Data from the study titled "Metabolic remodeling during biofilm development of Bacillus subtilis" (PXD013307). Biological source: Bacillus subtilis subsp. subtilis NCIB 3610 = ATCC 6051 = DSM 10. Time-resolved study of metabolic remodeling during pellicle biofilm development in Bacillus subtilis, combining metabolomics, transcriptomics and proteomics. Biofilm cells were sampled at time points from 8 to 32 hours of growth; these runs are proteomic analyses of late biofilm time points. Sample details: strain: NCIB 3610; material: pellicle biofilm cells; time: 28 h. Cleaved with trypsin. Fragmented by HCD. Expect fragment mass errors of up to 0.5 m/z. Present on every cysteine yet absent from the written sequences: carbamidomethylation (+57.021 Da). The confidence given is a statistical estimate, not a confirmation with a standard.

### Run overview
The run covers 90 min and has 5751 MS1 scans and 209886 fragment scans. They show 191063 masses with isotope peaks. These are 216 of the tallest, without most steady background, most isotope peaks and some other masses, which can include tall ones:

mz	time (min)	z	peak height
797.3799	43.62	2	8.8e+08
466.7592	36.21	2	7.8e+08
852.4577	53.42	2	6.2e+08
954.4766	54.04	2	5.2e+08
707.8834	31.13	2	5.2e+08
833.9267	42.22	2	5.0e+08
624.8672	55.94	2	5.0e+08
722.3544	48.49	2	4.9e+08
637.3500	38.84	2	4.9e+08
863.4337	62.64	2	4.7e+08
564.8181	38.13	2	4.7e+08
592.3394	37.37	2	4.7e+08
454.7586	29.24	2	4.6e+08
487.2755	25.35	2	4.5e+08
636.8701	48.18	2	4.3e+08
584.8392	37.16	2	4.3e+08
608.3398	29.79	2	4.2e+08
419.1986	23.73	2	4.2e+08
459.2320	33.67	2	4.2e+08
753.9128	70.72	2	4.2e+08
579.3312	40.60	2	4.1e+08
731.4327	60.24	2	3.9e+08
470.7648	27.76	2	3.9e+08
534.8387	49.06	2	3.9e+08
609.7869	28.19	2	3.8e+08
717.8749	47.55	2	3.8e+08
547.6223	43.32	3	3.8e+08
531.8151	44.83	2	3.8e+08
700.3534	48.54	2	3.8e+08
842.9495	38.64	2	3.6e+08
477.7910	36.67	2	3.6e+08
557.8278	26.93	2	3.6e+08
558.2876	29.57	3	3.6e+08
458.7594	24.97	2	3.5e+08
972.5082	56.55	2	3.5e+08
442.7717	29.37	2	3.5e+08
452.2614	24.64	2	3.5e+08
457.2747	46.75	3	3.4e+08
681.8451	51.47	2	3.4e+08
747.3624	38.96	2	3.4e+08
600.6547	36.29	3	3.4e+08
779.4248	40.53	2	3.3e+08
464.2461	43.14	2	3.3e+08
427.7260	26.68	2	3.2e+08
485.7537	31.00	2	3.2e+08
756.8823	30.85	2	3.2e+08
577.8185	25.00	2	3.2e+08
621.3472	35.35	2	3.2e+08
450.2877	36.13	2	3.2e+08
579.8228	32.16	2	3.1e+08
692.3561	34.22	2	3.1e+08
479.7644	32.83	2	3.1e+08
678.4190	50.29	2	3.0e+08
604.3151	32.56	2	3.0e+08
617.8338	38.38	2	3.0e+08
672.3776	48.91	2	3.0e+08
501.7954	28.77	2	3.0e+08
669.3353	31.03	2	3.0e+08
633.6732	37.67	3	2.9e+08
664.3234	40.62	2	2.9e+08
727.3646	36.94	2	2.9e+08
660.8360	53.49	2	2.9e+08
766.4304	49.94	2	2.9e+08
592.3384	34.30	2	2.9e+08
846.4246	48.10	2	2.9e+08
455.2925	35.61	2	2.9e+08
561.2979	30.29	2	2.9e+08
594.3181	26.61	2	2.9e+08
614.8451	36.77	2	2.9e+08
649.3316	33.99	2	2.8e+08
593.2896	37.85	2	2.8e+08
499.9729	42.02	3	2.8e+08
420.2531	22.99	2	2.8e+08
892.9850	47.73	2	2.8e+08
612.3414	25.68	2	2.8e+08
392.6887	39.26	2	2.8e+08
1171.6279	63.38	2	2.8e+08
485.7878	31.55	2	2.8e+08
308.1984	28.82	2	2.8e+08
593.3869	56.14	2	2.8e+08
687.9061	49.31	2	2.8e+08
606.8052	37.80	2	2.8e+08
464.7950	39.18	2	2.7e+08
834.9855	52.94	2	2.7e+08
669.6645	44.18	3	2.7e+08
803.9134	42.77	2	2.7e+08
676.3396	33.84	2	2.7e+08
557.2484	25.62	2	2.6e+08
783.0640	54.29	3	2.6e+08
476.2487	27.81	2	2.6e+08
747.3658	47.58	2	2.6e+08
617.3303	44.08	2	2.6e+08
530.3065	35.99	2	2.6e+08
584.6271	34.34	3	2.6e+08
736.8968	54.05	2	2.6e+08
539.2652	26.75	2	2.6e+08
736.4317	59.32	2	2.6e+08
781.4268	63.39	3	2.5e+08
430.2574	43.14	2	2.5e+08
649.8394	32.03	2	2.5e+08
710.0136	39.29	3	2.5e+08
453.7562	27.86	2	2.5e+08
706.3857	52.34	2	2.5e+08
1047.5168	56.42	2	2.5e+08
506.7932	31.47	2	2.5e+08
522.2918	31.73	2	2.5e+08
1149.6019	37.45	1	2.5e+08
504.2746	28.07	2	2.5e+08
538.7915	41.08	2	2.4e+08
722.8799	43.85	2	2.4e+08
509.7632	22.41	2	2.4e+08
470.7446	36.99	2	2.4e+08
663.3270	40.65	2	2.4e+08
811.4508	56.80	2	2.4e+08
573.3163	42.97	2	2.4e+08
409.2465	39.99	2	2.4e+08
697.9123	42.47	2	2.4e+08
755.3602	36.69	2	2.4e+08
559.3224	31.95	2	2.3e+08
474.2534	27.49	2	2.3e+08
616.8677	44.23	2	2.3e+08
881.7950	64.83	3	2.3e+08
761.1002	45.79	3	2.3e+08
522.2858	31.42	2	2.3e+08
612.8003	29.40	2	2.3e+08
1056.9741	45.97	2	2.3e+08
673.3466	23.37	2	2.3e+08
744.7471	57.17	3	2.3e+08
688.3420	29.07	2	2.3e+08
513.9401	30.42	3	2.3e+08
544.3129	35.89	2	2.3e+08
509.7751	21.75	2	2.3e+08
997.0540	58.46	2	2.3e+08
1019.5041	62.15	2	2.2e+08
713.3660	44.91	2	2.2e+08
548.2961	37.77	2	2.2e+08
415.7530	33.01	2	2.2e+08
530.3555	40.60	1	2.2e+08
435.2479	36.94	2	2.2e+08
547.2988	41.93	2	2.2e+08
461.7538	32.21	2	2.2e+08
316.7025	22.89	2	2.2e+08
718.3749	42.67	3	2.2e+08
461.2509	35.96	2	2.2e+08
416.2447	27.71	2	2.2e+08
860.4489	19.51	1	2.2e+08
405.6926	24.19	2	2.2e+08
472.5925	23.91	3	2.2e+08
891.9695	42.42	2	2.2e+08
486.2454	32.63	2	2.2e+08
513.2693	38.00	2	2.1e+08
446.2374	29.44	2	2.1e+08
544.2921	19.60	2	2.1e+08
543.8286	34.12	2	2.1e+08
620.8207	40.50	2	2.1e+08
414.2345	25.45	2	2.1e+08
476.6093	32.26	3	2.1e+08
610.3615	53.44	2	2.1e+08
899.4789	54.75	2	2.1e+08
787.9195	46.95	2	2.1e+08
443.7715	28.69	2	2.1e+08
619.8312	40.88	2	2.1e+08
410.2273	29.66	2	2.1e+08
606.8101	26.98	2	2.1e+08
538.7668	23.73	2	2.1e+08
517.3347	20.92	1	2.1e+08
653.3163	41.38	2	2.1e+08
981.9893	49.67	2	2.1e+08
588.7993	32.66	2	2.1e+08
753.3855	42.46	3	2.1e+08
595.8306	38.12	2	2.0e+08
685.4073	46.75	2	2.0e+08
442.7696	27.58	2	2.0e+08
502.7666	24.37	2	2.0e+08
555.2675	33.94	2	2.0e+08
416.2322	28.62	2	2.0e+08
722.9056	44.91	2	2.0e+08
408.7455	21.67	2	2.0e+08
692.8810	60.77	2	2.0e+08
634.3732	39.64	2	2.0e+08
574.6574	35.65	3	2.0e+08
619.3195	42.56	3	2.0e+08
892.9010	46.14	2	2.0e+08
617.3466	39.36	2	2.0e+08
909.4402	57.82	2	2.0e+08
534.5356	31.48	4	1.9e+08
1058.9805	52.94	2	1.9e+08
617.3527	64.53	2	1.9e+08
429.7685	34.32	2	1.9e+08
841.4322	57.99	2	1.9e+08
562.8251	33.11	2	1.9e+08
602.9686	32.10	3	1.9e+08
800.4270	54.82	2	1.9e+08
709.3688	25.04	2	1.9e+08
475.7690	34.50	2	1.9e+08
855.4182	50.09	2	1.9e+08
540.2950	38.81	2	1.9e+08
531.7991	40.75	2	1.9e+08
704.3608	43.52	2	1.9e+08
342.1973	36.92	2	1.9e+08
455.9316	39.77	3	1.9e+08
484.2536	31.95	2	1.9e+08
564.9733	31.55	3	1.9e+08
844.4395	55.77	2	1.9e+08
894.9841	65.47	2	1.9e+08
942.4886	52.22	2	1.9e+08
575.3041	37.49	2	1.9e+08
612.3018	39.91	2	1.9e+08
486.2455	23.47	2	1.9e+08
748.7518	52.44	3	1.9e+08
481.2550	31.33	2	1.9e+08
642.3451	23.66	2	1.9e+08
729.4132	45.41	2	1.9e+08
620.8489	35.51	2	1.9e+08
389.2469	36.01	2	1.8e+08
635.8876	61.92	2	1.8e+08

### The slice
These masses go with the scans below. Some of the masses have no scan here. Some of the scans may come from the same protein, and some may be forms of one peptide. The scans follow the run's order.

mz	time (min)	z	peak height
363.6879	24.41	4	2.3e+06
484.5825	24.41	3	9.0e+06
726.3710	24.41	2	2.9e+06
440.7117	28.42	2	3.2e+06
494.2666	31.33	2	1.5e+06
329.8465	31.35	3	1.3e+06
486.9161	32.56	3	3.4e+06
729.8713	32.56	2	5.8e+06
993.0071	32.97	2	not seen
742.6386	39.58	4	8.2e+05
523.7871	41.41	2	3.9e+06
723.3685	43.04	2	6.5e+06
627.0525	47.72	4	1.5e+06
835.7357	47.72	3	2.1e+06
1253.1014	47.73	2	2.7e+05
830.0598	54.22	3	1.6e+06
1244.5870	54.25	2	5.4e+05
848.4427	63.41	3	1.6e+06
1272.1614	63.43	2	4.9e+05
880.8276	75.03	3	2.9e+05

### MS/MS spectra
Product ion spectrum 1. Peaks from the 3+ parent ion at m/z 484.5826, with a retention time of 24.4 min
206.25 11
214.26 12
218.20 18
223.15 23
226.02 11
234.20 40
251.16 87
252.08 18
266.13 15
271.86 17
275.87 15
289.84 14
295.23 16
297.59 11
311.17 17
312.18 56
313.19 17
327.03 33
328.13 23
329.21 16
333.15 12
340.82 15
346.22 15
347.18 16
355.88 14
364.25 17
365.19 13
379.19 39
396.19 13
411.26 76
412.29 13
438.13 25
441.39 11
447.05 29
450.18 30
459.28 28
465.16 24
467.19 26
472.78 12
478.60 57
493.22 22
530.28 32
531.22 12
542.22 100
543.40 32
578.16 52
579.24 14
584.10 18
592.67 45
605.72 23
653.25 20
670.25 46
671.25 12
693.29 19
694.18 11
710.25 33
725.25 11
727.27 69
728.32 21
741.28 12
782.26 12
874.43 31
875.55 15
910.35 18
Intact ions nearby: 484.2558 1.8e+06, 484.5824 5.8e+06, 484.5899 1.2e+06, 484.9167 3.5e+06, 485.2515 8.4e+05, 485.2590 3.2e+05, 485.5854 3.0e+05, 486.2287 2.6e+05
Assigned peaks:
y2+: 312.18
y3+: 411.26
y3++: 206.25
y4+: 542.22
y5+: 670.25
y6+: 727.27
y6++: 364.25
y7+: 874.43
b2+: 251.16
b3+: 379.19
b4+: 450.18
b5+: 578.16
b5++: 289.84
b6+: 725.25
b7+: 782.26
b8+: 910.35
y5-NH3+: 653.25
a2+: 223.15
p-H2O+++: 478.60
y3+ isotope: 412.29
y4+ isotope: 543.40
b5+ isotope: 579.24
y5+ isotope: 671.25
y6+ isotope: 728.32
y7+ isotope: 875.55
Likeliest peptide: LHQAQFGQMVHR
Reliability: confident
From: Uncharacterized ABC transporter ATP-binding protein YwjA (ywjA, P45861)

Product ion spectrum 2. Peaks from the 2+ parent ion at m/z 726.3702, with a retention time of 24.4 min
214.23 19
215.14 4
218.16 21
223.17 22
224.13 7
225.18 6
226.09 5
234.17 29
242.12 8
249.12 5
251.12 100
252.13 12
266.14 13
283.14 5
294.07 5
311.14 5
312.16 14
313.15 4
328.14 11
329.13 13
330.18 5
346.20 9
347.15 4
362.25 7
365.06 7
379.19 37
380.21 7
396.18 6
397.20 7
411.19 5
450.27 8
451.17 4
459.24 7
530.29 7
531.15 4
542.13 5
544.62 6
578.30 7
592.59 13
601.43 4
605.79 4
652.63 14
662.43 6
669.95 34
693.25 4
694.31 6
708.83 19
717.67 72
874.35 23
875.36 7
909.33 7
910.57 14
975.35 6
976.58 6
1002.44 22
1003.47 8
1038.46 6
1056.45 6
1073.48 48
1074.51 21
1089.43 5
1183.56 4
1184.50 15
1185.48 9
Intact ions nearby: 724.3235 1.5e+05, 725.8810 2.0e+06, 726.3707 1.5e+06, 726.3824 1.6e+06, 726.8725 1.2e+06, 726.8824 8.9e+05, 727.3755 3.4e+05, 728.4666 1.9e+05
Same neutral mass as scan 1, in a different charge state and at about the same time. The peaks in common include scan 1's b3+, b4+, b5+, b8+, y2+, y3+, y4+ and y7+.
Assigned peaks:
y2+: 312.16
y3+: 411.19
y4+: 542.13
y7+: 874.35
y8+: 1002.44
y9+: 1073.48
y10++: 601.43
y11++: 669.95
b2+: 251.12
b3+: 379.19
b4+: 450.27
b5+: 578.30
b8+: 910.57
y2-H2O+: 294.07
y9-NH3+: 1056.45
y10-H2O+: 1183.56
y10-NH3+: 1184.50
b3-NH3+: 362.25
a2+: 223.17
p-H2O++: 717.67
b3+ isotope: 380.21
y7+ isotope: 875.36
y8+ isotope: 1003.47
y9+ isotope: 1074.51
y10-NH3+ isotope: 1185.48
Likeliest peptide: LHQAQFGQMVHR
Reliability: confident
From: Uncharacterized ABC transporter ATP-binding protein YwjA (ywjA, P45861)

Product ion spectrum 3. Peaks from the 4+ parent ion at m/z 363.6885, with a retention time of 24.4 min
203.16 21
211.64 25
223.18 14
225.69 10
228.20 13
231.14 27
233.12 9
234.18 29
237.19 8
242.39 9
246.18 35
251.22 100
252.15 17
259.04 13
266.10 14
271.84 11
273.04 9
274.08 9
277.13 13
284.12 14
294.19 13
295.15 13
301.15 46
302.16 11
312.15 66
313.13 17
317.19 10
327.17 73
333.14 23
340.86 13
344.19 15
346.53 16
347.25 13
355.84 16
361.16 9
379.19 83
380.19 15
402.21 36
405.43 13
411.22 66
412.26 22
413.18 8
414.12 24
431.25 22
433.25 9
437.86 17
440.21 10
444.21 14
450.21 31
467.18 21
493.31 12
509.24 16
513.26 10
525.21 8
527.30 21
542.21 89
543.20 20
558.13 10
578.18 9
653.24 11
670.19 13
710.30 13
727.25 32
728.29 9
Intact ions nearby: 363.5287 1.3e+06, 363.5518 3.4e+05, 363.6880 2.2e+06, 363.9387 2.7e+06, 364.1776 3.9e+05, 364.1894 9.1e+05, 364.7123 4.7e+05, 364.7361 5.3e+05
The same neutral mass as scan 2, at another charge and at about the same time. The peaks in common include scan 2's b2+, b3+, b4+, y2+, y3+ and y4+.
Assigned peaks:
y2+: 312.15
y3+: 411.22
y4+: 542.21
y6+: 727.25
y7++: 437.86
b2+: 251.22
b3+: 379.19
b4+: 450.21
b4++: 225.69
y2-H2O+: 294.19
y2-NH3+: 295.15
y4-NH3+: 525.21
y5-NH3+: 653.24
b2-H2O+: 233.12
b3-H2O+: 361.16
a2+: 223.18
b3+ isotope: 380.19
y3+ isotope: 412.26
y4+ isotope: 543.20
y6+ isotope: 728.29
Likeliest peptide: LHQAQFGQMVHR
Reliability: confident
From: Uncharacterized ABC transporter ATP-binding protein YwjA (ywjA, P45861)

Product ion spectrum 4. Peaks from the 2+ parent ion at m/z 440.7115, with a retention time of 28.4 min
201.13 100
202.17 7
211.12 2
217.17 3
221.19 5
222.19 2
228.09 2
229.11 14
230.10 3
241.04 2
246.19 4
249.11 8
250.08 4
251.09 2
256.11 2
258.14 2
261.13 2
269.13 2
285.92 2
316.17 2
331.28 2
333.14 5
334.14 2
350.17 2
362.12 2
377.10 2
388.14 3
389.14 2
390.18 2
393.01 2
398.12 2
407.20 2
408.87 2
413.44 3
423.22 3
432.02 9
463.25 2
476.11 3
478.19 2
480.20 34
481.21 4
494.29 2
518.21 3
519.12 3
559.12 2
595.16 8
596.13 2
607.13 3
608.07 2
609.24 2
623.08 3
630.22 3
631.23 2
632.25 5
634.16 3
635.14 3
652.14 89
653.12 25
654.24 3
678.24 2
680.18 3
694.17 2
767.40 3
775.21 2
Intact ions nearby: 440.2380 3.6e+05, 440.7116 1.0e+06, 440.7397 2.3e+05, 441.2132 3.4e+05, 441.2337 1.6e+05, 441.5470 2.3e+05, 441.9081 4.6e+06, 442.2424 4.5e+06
Assigned peaks:
y2+: 246.19
y3+: 333.14
y4+: 480.20
y5+: 595.16
y6+: 652.14
b2+: 229.11
y2-H2O+: 228.09
y3-NH3+: 316.17
y4-NH3+: 463.25
y6-H2O+: 634.16
a2+: 201.13
y4+ isotope: 481.21
y5+ isotope: 596.13
y6+ isotope: 653.12
Likeliest peptide: DIGDFSAR
Reliability: confident
From: Uncharacterized ABC transporter ATP-binding protein YwjA (ywjA, P45861)

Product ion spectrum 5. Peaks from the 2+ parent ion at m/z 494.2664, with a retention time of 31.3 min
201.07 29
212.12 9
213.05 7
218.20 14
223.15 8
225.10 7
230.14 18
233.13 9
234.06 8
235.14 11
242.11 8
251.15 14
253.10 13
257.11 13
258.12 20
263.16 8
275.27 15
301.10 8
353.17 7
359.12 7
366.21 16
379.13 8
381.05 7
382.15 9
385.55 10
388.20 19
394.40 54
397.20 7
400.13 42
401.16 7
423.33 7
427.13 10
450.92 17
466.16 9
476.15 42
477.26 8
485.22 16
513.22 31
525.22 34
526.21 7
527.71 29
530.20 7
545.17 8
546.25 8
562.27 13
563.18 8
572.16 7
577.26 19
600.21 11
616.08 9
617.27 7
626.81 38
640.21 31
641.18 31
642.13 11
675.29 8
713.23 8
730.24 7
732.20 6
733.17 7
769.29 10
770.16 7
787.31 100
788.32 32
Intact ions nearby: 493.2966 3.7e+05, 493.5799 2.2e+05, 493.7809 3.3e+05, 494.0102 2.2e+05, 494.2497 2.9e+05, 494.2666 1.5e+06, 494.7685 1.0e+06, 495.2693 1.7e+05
Assigned peaks:
y3+: 388.20
y4+: 525.22
y4++: 263.16
y5+: 640.21
y6+: 787.31
y6++: 394.40
y7++: 450.92
b2+: 201.07
b5+: 600.21
b6+: 713.23
y2-H2O+: 257.11
y2-NH3+: 258.12
y6-H2O+: 769.29
p-H2O++: 485.22
y4+ isotope: 526.21
y6+ isotope: 788.32
Likeliest peptide: SLFDHLQK
Reliability: confident
From: Uncharacterized ABC transporter ATP-binding protein YwjA (ywjA, P45861)

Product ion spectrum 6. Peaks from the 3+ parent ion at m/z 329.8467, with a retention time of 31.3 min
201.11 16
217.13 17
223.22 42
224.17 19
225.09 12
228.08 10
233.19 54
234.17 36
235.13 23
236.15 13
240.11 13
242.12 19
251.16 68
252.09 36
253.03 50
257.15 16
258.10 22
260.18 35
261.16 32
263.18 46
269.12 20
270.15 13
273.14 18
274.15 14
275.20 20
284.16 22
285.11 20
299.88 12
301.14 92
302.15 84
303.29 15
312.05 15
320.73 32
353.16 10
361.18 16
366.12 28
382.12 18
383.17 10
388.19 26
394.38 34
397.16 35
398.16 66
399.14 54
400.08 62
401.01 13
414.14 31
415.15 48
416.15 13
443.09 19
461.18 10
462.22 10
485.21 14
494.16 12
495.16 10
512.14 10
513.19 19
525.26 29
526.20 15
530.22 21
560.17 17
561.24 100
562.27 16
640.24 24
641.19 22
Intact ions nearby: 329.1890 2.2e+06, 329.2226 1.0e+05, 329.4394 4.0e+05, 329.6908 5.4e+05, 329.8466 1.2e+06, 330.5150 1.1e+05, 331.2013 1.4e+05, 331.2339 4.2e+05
Same neutral mass as scan 5, in a different charge state and at about the same time. Recurring here: that scan's b2+, y3+, y4+, y4++, y5+ and y6++.
Assigned peaks:
y2+: 275.20
y3+: 388.19
y4+: 525.26
y4++: 263.18
y5+: 640.24
y5++: 320.73
y6++: 394.38
b2+: 201.11
Likeliest peptide: SLFDHLQK
Reliability: probable
From: Uncharacterized ABC transporter ATP-binding protein YwjA (ywjA, P45861)

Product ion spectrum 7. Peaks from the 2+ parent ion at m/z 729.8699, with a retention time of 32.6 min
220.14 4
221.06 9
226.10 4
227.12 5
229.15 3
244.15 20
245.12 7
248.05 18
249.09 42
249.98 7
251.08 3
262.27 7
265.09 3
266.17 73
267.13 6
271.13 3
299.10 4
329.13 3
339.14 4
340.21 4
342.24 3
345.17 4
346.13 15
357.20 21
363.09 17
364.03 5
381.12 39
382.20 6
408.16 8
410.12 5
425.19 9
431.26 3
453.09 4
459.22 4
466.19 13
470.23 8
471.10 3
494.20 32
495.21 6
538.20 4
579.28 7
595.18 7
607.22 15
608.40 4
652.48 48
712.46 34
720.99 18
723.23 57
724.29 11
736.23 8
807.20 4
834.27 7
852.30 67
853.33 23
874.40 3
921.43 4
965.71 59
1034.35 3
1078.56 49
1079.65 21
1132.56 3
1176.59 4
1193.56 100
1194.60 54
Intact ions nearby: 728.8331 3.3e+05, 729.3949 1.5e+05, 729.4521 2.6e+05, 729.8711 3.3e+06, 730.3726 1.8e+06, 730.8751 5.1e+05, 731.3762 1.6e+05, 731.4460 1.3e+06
Assigned peaks:
y2+: 262.27
y3+: 425.19
y4+: 538.20
y5+: 595.18
y6+: 652.48
y7+: 723.23
y8+: 852.30
y9+: 965.71
y10+: 1078.56
y11+: 1193.56
b2+: 266.17
b3+: 381.12
b4+: 494.20
b5+: 607.22
b6+: 736.23
b7+: 807.20
b9+: 921.43
b10+: 1034.35
y2-H2O+: 244.15
y3-NH3+: 408.16
y8-H2O+: 834.27
y11-NH3+: 1176.59
b2-H2O+: 248.05
b2-NH3+: 249.09
b3-H2O+: 363.09
a4+: 466.19
a5+: 579.28
p-H2O++: 720.99
b3+ isotope: 382.20
b4+ isotope: 495.21
b5+ isotope: 608.40
y7+ isotope: 724.29
y8+ isotope: 853.33
y10+ isotope: 1079.65
y11+ isotope: 1194.60
Likeliest peptide: HQDLIEAGGLYSR
Reliability: confident
From: Uncharacterized ABC transporter ATP-binding protein YwjA (ywjA, P45861)

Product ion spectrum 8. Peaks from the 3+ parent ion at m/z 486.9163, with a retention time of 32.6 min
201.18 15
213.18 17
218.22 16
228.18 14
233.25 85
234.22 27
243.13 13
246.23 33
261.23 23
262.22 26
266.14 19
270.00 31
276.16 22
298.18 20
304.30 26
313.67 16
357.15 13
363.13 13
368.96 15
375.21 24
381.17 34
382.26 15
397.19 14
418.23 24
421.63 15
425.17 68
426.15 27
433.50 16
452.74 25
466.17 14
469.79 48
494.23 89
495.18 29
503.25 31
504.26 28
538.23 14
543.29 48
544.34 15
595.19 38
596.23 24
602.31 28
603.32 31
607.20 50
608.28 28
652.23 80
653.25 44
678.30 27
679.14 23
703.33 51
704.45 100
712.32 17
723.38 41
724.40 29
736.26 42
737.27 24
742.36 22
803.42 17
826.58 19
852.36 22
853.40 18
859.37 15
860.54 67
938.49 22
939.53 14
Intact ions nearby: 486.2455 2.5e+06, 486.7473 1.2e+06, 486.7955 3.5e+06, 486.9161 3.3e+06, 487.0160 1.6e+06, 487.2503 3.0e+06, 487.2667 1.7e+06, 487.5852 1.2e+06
The same neutral mass as scan 7, at another charge and at about the same time. Recurring here: scan 7's b6+, y2+, y3+, y4+, y5+, y6+, y7+ and y8+.
Assigned peaks:
y2+: 262.22
y3+: 425.17
y3++: 213.18
y4+: 538.23
y5+: 595.19
y5++: 298.18
y6+: 652.23
y7+: 723.38
y8+: 852.36
b2+: 266.14
b3+: 381.17
b4+: 494.23
b5+: 607.20
b5++: 304.30
b6+: 736.26
b6++: 368.96
b3-H2O+: 363.13
y3+ isotope: 426.15
b4+ isotope: 495.18
y6+ isotope: 653.25
b6+ isotope: 737.27
Likeliest peptide: HQDLIEAGGLYSR
Reliability: confident
From: Uncharacterized ABC transporter ATP-binding protein YwjA (ywjA, P45861)

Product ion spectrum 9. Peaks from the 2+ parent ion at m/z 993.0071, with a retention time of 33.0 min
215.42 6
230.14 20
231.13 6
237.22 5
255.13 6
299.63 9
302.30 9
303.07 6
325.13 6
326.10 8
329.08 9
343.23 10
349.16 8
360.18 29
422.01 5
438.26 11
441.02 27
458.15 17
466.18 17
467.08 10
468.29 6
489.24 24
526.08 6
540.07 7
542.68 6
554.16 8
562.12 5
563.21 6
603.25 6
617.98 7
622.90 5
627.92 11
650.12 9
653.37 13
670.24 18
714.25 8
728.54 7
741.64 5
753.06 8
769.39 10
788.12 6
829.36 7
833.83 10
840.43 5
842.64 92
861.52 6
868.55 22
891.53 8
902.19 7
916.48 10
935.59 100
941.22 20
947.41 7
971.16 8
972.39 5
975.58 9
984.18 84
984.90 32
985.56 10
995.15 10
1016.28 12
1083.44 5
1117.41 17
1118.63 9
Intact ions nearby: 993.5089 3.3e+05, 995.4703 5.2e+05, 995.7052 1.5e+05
Assigned peaks:
y3+: 360.18
y4+: 489.24
y9+: 1016.28
y10+: 1117.41
y15++: 842.64
y17++: 935.59
b3+: 302.30
b4+: 458.15
b6+: 670.24
b7+: 769.39
b8+: 868.55
b10+: 1083.44
b12++: 627.92
y3-NH3+: 343.23
y6-NH3+: 714.25
b4-NH3+: 441.02
b5-NH3+: 554.16
b6-NH3+: 653.37
a8+: 840.43
p-H2O++: 984.18
p-NH3++: 984.90
Likeliest peptide: DADRIVVVTNNGIEEQGR
Reliability: confident
From: Uncharacterized ABC transporter ATP-binding protein YwjA (ywjA, P45861)

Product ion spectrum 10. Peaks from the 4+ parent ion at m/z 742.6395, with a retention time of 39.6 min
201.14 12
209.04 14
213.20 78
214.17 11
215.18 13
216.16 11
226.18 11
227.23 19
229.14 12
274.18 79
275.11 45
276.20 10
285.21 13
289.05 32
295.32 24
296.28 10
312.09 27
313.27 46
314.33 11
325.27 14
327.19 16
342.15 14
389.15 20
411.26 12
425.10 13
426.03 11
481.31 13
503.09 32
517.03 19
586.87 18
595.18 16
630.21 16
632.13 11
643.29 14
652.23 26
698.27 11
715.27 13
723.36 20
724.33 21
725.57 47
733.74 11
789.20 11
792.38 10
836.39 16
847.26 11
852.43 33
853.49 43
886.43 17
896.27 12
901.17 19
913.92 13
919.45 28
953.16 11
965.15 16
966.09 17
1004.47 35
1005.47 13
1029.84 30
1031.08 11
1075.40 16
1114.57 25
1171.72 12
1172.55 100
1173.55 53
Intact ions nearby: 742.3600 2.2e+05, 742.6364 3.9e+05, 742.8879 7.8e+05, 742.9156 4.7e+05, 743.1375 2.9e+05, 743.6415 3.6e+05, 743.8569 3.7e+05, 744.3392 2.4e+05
Compared with scan 8, this peptide measures about 1508.80 Da heavier. The peaks in common include scan 8's y3+, y5+, y6+, y7+ and y8+.
Assigned peaks:
y3+: 425.10
y5+: 595.18
y6+: 652.23
y7+: 723.36
y8+: 852.43
y15++: 836.39
y17++: 965.15
y18++: 1029.84
y21++: 1171.72
y23+++: 853.49
y24+++: 886.43
y25+++: 919.45
b2+: 213.20
b3+: 312.09
b4+: 411.26
Likeliest peptide: IVVVTNNGIEEQGRHQDLIEAGGLYSR
Reliability: confident
From: Uncharacterized ABC transporter ATP-binding protein YwjA (ywjA, P45861)

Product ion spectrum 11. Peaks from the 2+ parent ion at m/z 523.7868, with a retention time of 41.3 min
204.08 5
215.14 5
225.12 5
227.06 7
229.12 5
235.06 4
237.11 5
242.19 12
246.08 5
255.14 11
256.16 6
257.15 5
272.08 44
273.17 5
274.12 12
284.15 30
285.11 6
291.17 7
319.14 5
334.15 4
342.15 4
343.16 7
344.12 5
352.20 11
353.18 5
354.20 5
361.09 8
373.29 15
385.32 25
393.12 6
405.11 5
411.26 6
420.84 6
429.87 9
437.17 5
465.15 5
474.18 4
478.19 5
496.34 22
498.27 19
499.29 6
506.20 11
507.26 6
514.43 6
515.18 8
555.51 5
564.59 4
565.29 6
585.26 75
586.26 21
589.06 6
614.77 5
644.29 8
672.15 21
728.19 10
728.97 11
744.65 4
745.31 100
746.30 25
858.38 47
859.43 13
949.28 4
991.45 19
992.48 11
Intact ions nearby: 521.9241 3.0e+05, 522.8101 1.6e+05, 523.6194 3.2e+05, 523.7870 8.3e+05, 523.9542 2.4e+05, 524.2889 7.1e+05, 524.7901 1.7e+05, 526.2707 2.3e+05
Assigned peaks:
y2+: 272.08
y3+: 385.32
y4+: 498.27
y5+: 585.26
y6+: 745.31
y6++: 373.29
y7+: 858.38
y7++: 429.87
y2-NH3+: 255.14
b6-H2O+: 644.29
a3+: 274.12
b3-H2O+ or y5-H2O++: 284.15
y4+ isotope: 499.29
y5+ isotope: 586.26
y6+ isotope: 746.30
y7+ isotope: 859.43
Likeliest peptide: STLCSLLPR
Reliability: confident
From: Uncharacterized ABC transporter ATP-binding protein YwjA (ywjA, P45861)

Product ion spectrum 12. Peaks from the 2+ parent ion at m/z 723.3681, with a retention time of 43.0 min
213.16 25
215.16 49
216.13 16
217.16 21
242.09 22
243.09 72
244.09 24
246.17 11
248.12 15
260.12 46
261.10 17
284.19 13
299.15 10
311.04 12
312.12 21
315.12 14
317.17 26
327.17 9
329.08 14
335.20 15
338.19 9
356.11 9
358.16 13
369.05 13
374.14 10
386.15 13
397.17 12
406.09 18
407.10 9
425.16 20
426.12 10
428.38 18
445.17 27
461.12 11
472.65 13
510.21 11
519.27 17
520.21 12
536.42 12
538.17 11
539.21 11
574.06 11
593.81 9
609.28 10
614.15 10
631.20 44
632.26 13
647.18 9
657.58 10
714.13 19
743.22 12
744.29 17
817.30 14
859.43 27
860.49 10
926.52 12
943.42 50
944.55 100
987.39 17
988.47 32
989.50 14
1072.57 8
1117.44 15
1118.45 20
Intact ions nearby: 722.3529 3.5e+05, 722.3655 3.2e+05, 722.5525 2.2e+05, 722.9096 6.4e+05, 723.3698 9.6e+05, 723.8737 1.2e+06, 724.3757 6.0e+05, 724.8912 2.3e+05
Assigned peaks:
y2+: 246.17
y3+: 317.17
y4+: 445.17
y5+: 631.20
y6+: 744.29
y7+: 859.43
y8+: 988.47
y9+: 1117.44
b3+: 242.09
b4+: 329.08
y3-H2O+: 299.15
b4-H2O+: 311.04
y5+ isotope: 632.26
y7+ isotope: 860.49
y8+ isotope: 989.50
Likeliest peptide: LGASEEDIWQAVK
Reliability: confident
From: Uncharacterized ABC transporter ATP-binding protein YwjA (ywjA, P45861)

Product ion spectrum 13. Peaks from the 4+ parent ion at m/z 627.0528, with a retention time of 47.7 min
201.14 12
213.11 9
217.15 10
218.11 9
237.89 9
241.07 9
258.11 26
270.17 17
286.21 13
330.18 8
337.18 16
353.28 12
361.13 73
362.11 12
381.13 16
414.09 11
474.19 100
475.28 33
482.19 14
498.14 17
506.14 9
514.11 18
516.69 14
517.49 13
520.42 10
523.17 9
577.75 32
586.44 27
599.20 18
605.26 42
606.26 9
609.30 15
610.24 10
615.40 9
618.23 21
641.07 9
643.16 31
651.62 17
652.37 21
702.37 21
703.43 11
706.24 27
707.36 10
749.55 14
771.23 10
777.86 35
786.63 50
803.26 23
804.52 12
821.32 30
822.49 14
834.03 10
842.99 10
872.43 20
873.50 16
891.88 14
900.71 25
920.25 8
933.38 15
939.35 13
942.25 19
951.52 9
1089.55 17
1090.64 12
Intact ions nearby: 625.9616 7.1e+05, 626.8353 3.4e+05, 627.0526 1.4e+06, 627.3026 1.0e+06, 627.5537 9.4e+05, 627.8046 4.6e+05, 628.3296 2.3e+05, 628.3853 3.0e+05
Assigned peaks:
y3+: 361.13
y4+: 474.19
y5+: 605.26
y6+: 706.24
y17+++: 643.16
b3+: 337.18
b10++: 586.44
b14++: 786.63
b16++: 900.71
b7-H2O+ or y7-H2O+: 803.26
y7+ or b7+: 821.32
b15-H2O++ or y15-H2O++: 834.03
y15++ or b15++: 842.99
y3+ isotope: 362.11
y4+ isotope: 475.28
y5+ isotope: 606.26
y6+ isotope: 707.36
Likeliest peptide: QAHLEELVHNMPDGLDTMIGER
Reliability: confident
From: Uncharacterized ABC transporter ATP-binding protein YwjA (ywjA, P45861)

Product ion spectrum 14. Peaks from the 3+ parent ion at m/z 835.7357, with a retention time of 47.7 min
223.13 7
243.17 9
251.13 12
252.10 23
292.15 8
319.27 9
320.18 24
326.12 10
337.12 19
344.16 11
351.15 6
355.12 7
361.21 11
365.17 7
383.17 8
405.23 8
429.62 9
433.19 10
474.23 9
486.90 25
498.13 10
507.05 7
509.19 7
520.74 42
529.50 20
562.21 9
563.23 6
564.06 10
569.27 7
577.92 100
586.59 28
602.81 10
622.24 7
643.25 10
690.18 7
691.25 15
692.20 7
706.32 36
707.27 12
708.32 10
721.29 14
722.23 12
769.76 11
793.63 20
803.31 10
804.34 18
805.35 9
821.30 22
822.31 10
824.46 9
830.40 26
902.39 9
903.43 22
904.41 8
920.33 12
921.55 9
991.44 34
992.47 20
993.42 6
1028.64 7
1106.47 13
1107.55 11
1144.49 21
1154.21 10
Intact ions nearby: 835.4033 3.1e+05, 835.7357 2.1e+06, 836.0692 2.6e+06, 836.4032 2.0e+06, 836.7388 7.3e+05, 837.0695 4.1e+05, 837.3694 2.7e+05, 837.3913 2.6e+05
Same neutral mass as scan 13, at another charge and at about the same time. Shared peaks include scan 13's b3+, y3+, y4+ and y6+.
Assigned peaks:
y3+: 361.21
y4+: 474.23
y6+: 706.32
y7+: 821.30
y9+: 991.44
y10+: 1106.47
y18++: 1028.64
b3+: 337.12
b6++: 355.12
b8+: 920.33
b4-NH3+: 433.19
b6-H2O+: 690.18
b8-H2O+: 902.39
b8-NH3+: 903.43
b9++ or y14+++: 529.50
b6-NH3+ or b12-H2O++: 691.25
y7-H2O+ or b7-H2O+: 803.31
b7-NH3+ or y7-NH3+: 804.34
y6+ isotope: 707.27
y7+ isotope: 822.31
b8-NH3+ isotope: 904.41
y9+ isotope: 992.47
y10+ isotope: 1107.55
Likeliest peptide: QAHLEELVHNMPDGLDTMIGER
Reliability: confident
From: Uncharacterized ABC transporter ATP-binding protein YwjA (ywjA, P45861)

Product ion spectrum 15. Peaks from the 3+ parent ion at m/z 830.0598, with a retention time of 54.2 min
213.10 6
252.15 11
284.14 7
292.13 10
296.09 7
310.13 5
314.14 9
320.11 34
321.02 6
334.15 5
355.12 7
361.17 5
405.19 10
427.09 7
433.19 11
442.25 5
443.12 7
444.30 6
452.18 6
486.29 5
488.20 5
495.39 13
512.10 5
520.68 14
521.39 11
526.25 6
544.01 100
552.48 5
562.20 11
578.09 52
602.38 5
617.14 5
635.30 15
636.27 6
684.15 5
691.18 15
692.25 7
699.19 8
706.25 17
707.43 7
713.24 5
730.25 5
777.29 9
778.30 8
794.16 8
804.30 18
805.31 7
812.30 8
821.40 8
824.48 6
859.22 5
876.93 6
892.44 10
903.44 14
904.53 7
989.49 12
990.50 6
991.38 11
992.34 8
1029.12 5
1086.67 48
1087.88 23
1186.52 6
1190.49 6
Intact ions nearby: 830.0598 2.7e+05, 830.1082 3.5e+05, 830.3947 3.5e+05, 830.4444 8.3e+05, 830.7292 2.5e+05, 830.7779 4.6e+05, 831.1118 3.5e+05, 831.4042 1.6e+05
Compared with scan 13, the neutral mass is about 17.02 Da lighter. Recurring here: that scan's y3+ and y6+. Shifted by that mass, divided by the ion's charge: scan 13's b3+ to 320.11, b10++ to 578.09.
Assigned peaks:
y3+: 361.17
y6+: 706.25
y7+: 821.40
y9+: 991.38
y11++: 602.38
b3+: 320.11
b4+: 433.19
b5+: 562.20
b6+: 691.18
b7+: 804.30
b8+: 903.44
b8++: 452.18
b9++: 520.68
b10++: 578.09
y11-NH3+: 1186.52
a3+: 292.13
a4+: 405.19
b6+ isotope: 692.25
y6+ isotope: 707.43
b7+ isotope: 805.31
b8+ isotope: 904.53
y9+ isotope: 992.34
Likeliest peptide: [-17.0265]-QAHLEELVHNMPDGLDTMIGER
Reliability: confident
From: Uncharacterized ABC transporter ATP-binding protein YwjA (ywjA, P45861)

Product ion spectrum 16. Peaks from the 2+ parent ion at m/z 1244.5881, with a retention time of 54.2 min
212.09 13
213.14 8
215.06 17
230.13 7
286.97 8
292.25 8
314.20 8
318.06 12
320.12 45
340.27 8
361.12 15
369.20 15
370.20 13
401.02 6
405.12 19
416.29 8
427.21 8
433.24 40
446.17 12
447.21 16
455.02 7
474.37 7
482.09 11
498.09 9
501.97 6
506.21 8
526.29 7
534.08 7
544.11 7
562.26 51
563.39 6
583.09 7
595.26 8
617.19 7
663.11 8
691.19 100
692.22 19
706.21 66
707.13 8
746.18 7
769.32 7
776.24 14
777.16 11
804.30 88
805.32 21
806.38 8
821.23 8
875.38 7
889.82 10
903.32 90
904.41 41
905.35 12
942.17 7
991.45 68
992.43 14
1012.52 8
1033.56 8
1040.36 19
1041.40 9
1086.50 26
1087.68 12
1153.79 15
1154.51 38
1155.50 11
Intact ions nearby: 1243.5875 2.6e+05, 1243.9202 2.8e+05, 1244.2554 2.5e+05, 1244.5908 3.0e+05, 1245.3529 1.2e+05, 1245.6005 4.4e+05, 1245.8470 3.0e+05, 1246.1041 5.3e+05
Same neutral mass as scan 15, at another charge and at about the same time. Recurring here: that scan's b5+, b6+, b7+, b8+, y3+, y6+, y7+ and y9+.
Assigned peaks:
y3+: 361.12
y4+: 474.37
y6+: 706.21
y7+: 821.23
y9+: 991.45
b3+: 320.12
b4+: 433.24
b5+: 562.26
b6+: 691.19
b7+: 804.30
b8+: 903.32
b9+: 1040.36
b10+: 1154.51
b5-H2O+: 544.11
a4+: 405.12
a5+: 534.08
a7+: 776.24
a8+: 875.38
a9+: 1012.52
b5+ isotope: 563.39
b6+ isotope: 692.22
y6+ isotope: 707.13
b7+ isotope: 805.32
b8+ isotope: 904.41
y9+ isotope: 992.43
b9+ isotope: 1041.40
b10+ isotope: 1155.50
Likeliest peptide: [-17.0265]-QAHLEELVHNMPDGLDTMIGER
Reliability: confident
From: Uncharacterized ABC transporter ATP-binding protein YwjA (ywjA, P45861)

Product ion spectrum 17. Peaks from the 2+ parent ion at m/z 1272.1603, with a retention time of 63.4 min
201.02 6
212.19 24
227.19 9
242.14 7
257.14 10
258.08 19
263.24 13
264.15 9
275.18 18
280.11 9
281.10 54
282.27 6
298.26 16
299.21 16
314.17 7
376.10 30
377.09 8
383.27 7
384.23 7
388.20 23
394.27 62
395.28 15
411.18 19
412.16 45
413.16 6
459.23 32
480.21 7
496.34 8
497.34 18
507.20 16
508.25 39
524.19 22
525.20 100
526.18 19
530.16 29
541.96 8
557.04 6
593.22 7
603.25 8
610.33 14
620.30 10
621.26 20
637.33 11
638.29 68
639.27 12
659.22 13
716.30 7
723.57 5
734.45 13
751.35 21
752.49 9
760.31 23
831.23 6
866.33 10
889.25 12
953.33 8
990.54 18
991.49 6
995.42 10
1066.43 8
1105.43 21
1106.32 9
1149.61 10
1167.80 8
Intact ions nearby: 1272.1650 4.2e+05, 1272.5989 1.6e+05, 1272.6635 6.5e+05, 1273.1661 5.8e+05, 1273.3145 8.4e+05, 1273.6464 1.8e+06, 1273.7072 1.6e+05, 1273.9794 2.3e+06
Assigned peaks:
y2+: 275.18
y3+: 388.20
y4+: 459.23
y5+: 530.16
y6+: 659.22
y7+: 760.31
y8+: 889.25
y9+: 990.54
y10+: 1105.43
y18++: 953.33
b2+: 212.19
b4+: 412.16
b5+: 525.20
b6+: 638.29
b7+: 751.35
b8+: 866.33
b9+: 995.42
b10+: 1066.43
b11+: 1167.80
y2-H2O+: 257.14
y2-NH3+: 258.08
b3-H2O+: 281.10
b4-H2O+: 394.27
b5-H2O+: 507.20
b5-NH3+: 508.25
b6-H2O+: 620.30
b6-NH3+: 621.26
b7-NH3+: 734.45
b11-H2O+: 1149.61
a5+: 497.34
a6+: 610.33
a7+: 723.57
b4+ isotope: 413.16
b5+ isotope: 526.18
b6+ isotope: 639.27
b7+ isotope: 752.49
y9+ isotope: 991.49
y10+ isotope: 1106.32
Likeliest peptide: NPSILILDEATSALDTETEAAIQK
Reliability: confident
From: Uncharacterized ABC transporter ATP-binding protein YwjA (ywjA, P45861)

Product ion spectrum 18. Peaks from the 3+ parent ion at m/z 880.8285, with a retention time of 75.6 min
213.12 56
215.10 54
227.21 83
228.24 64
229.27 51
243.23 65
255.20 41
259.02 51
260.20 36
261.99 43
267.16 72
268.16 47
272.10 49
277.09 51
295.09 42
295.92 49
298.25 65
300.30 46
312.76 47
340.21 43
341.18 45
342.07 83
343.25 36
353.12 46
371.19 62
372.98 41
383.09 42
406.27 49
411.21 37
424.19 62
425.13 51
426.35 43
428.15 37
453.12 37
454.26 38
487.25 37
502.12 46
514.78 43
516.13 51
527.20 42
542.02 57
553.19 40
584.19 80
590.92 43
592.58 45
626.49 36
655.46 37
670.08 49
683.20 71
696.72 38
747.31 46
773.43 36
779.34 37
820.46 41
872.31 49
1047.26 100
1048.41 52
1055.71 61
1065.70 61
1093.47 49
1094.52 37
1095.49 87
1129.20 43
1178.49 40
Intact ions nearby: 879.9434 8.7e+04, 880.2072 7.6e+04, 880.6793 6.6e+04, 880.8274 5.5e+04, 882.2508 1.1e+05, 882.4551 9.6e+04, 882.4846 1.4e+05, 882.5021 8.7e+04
Assigned peaks: nothing assigned
Likeliest peptide: unassigned

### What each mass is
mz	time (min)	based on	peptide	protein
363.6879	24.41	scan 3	LHQAQFGQMVHR	ywjA
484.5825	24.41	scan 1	LHQAQFGQMVHR	ywjA
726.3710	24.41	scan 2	LHQAQFGQMVHR	ywjA
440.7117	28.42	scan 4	DIGDFSAR	ywjA
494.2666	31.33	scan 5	SLFDHLQK	ywjA
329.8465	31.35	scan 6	SLFDHLQK	ywjA
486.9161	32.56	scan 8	HQDLIEAGGLYSR	ywjA
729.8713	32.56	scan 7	HQDLIEAGGLYSR	ywjA
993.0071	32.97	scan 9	DADRIVVVTNNGIEEQGR	ywjA
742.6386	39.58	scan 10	IVVVTNNGIEEQGRHQDLIEAGGLYSR	ywjA
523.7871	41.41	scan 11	STLCSLLPR	ywjA
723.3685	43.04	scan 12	LGASEEDIWQAVK	ywjA
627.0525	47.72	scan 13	QAHLEELVHNMPDGLDTMIGER	ywjA
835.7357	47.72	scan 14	QAHLEELVHNMPDGLDTMIGER	ywjA
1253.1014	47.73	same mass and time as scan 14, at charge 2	QAHLEELVHNMPDGLDTMIGER	ywjA
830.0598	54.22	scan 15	[-17.0265]-QAHLEELVHNMPDGLDTMIGER	ywjA
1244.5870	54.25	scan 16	[-17.0265]-QAHLEELVHNMPDGLDTMIGER	ywjA
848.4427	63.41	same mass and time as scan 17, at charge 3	NPSILILDEATSALDTETEAAIQK	ywjA
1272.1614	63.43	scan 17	NPSILILDEATSALDTETEAAIQK	ywjA
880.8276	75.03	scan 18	unknown	-

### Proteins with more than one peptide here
- Scans 1, 2, 3, 4, 5, 6, 7, 8, 9, 10, 11, 12, 13, 14, 15, 16 and 17: 10 peptides of Uncharacterized ABC transporter ATP-binding protein YwjA (ywjA, P45861). These scans cover residues 92-99, 188-195, 373-381, 432-466, 487-510 and 533-575 of its 575 residues.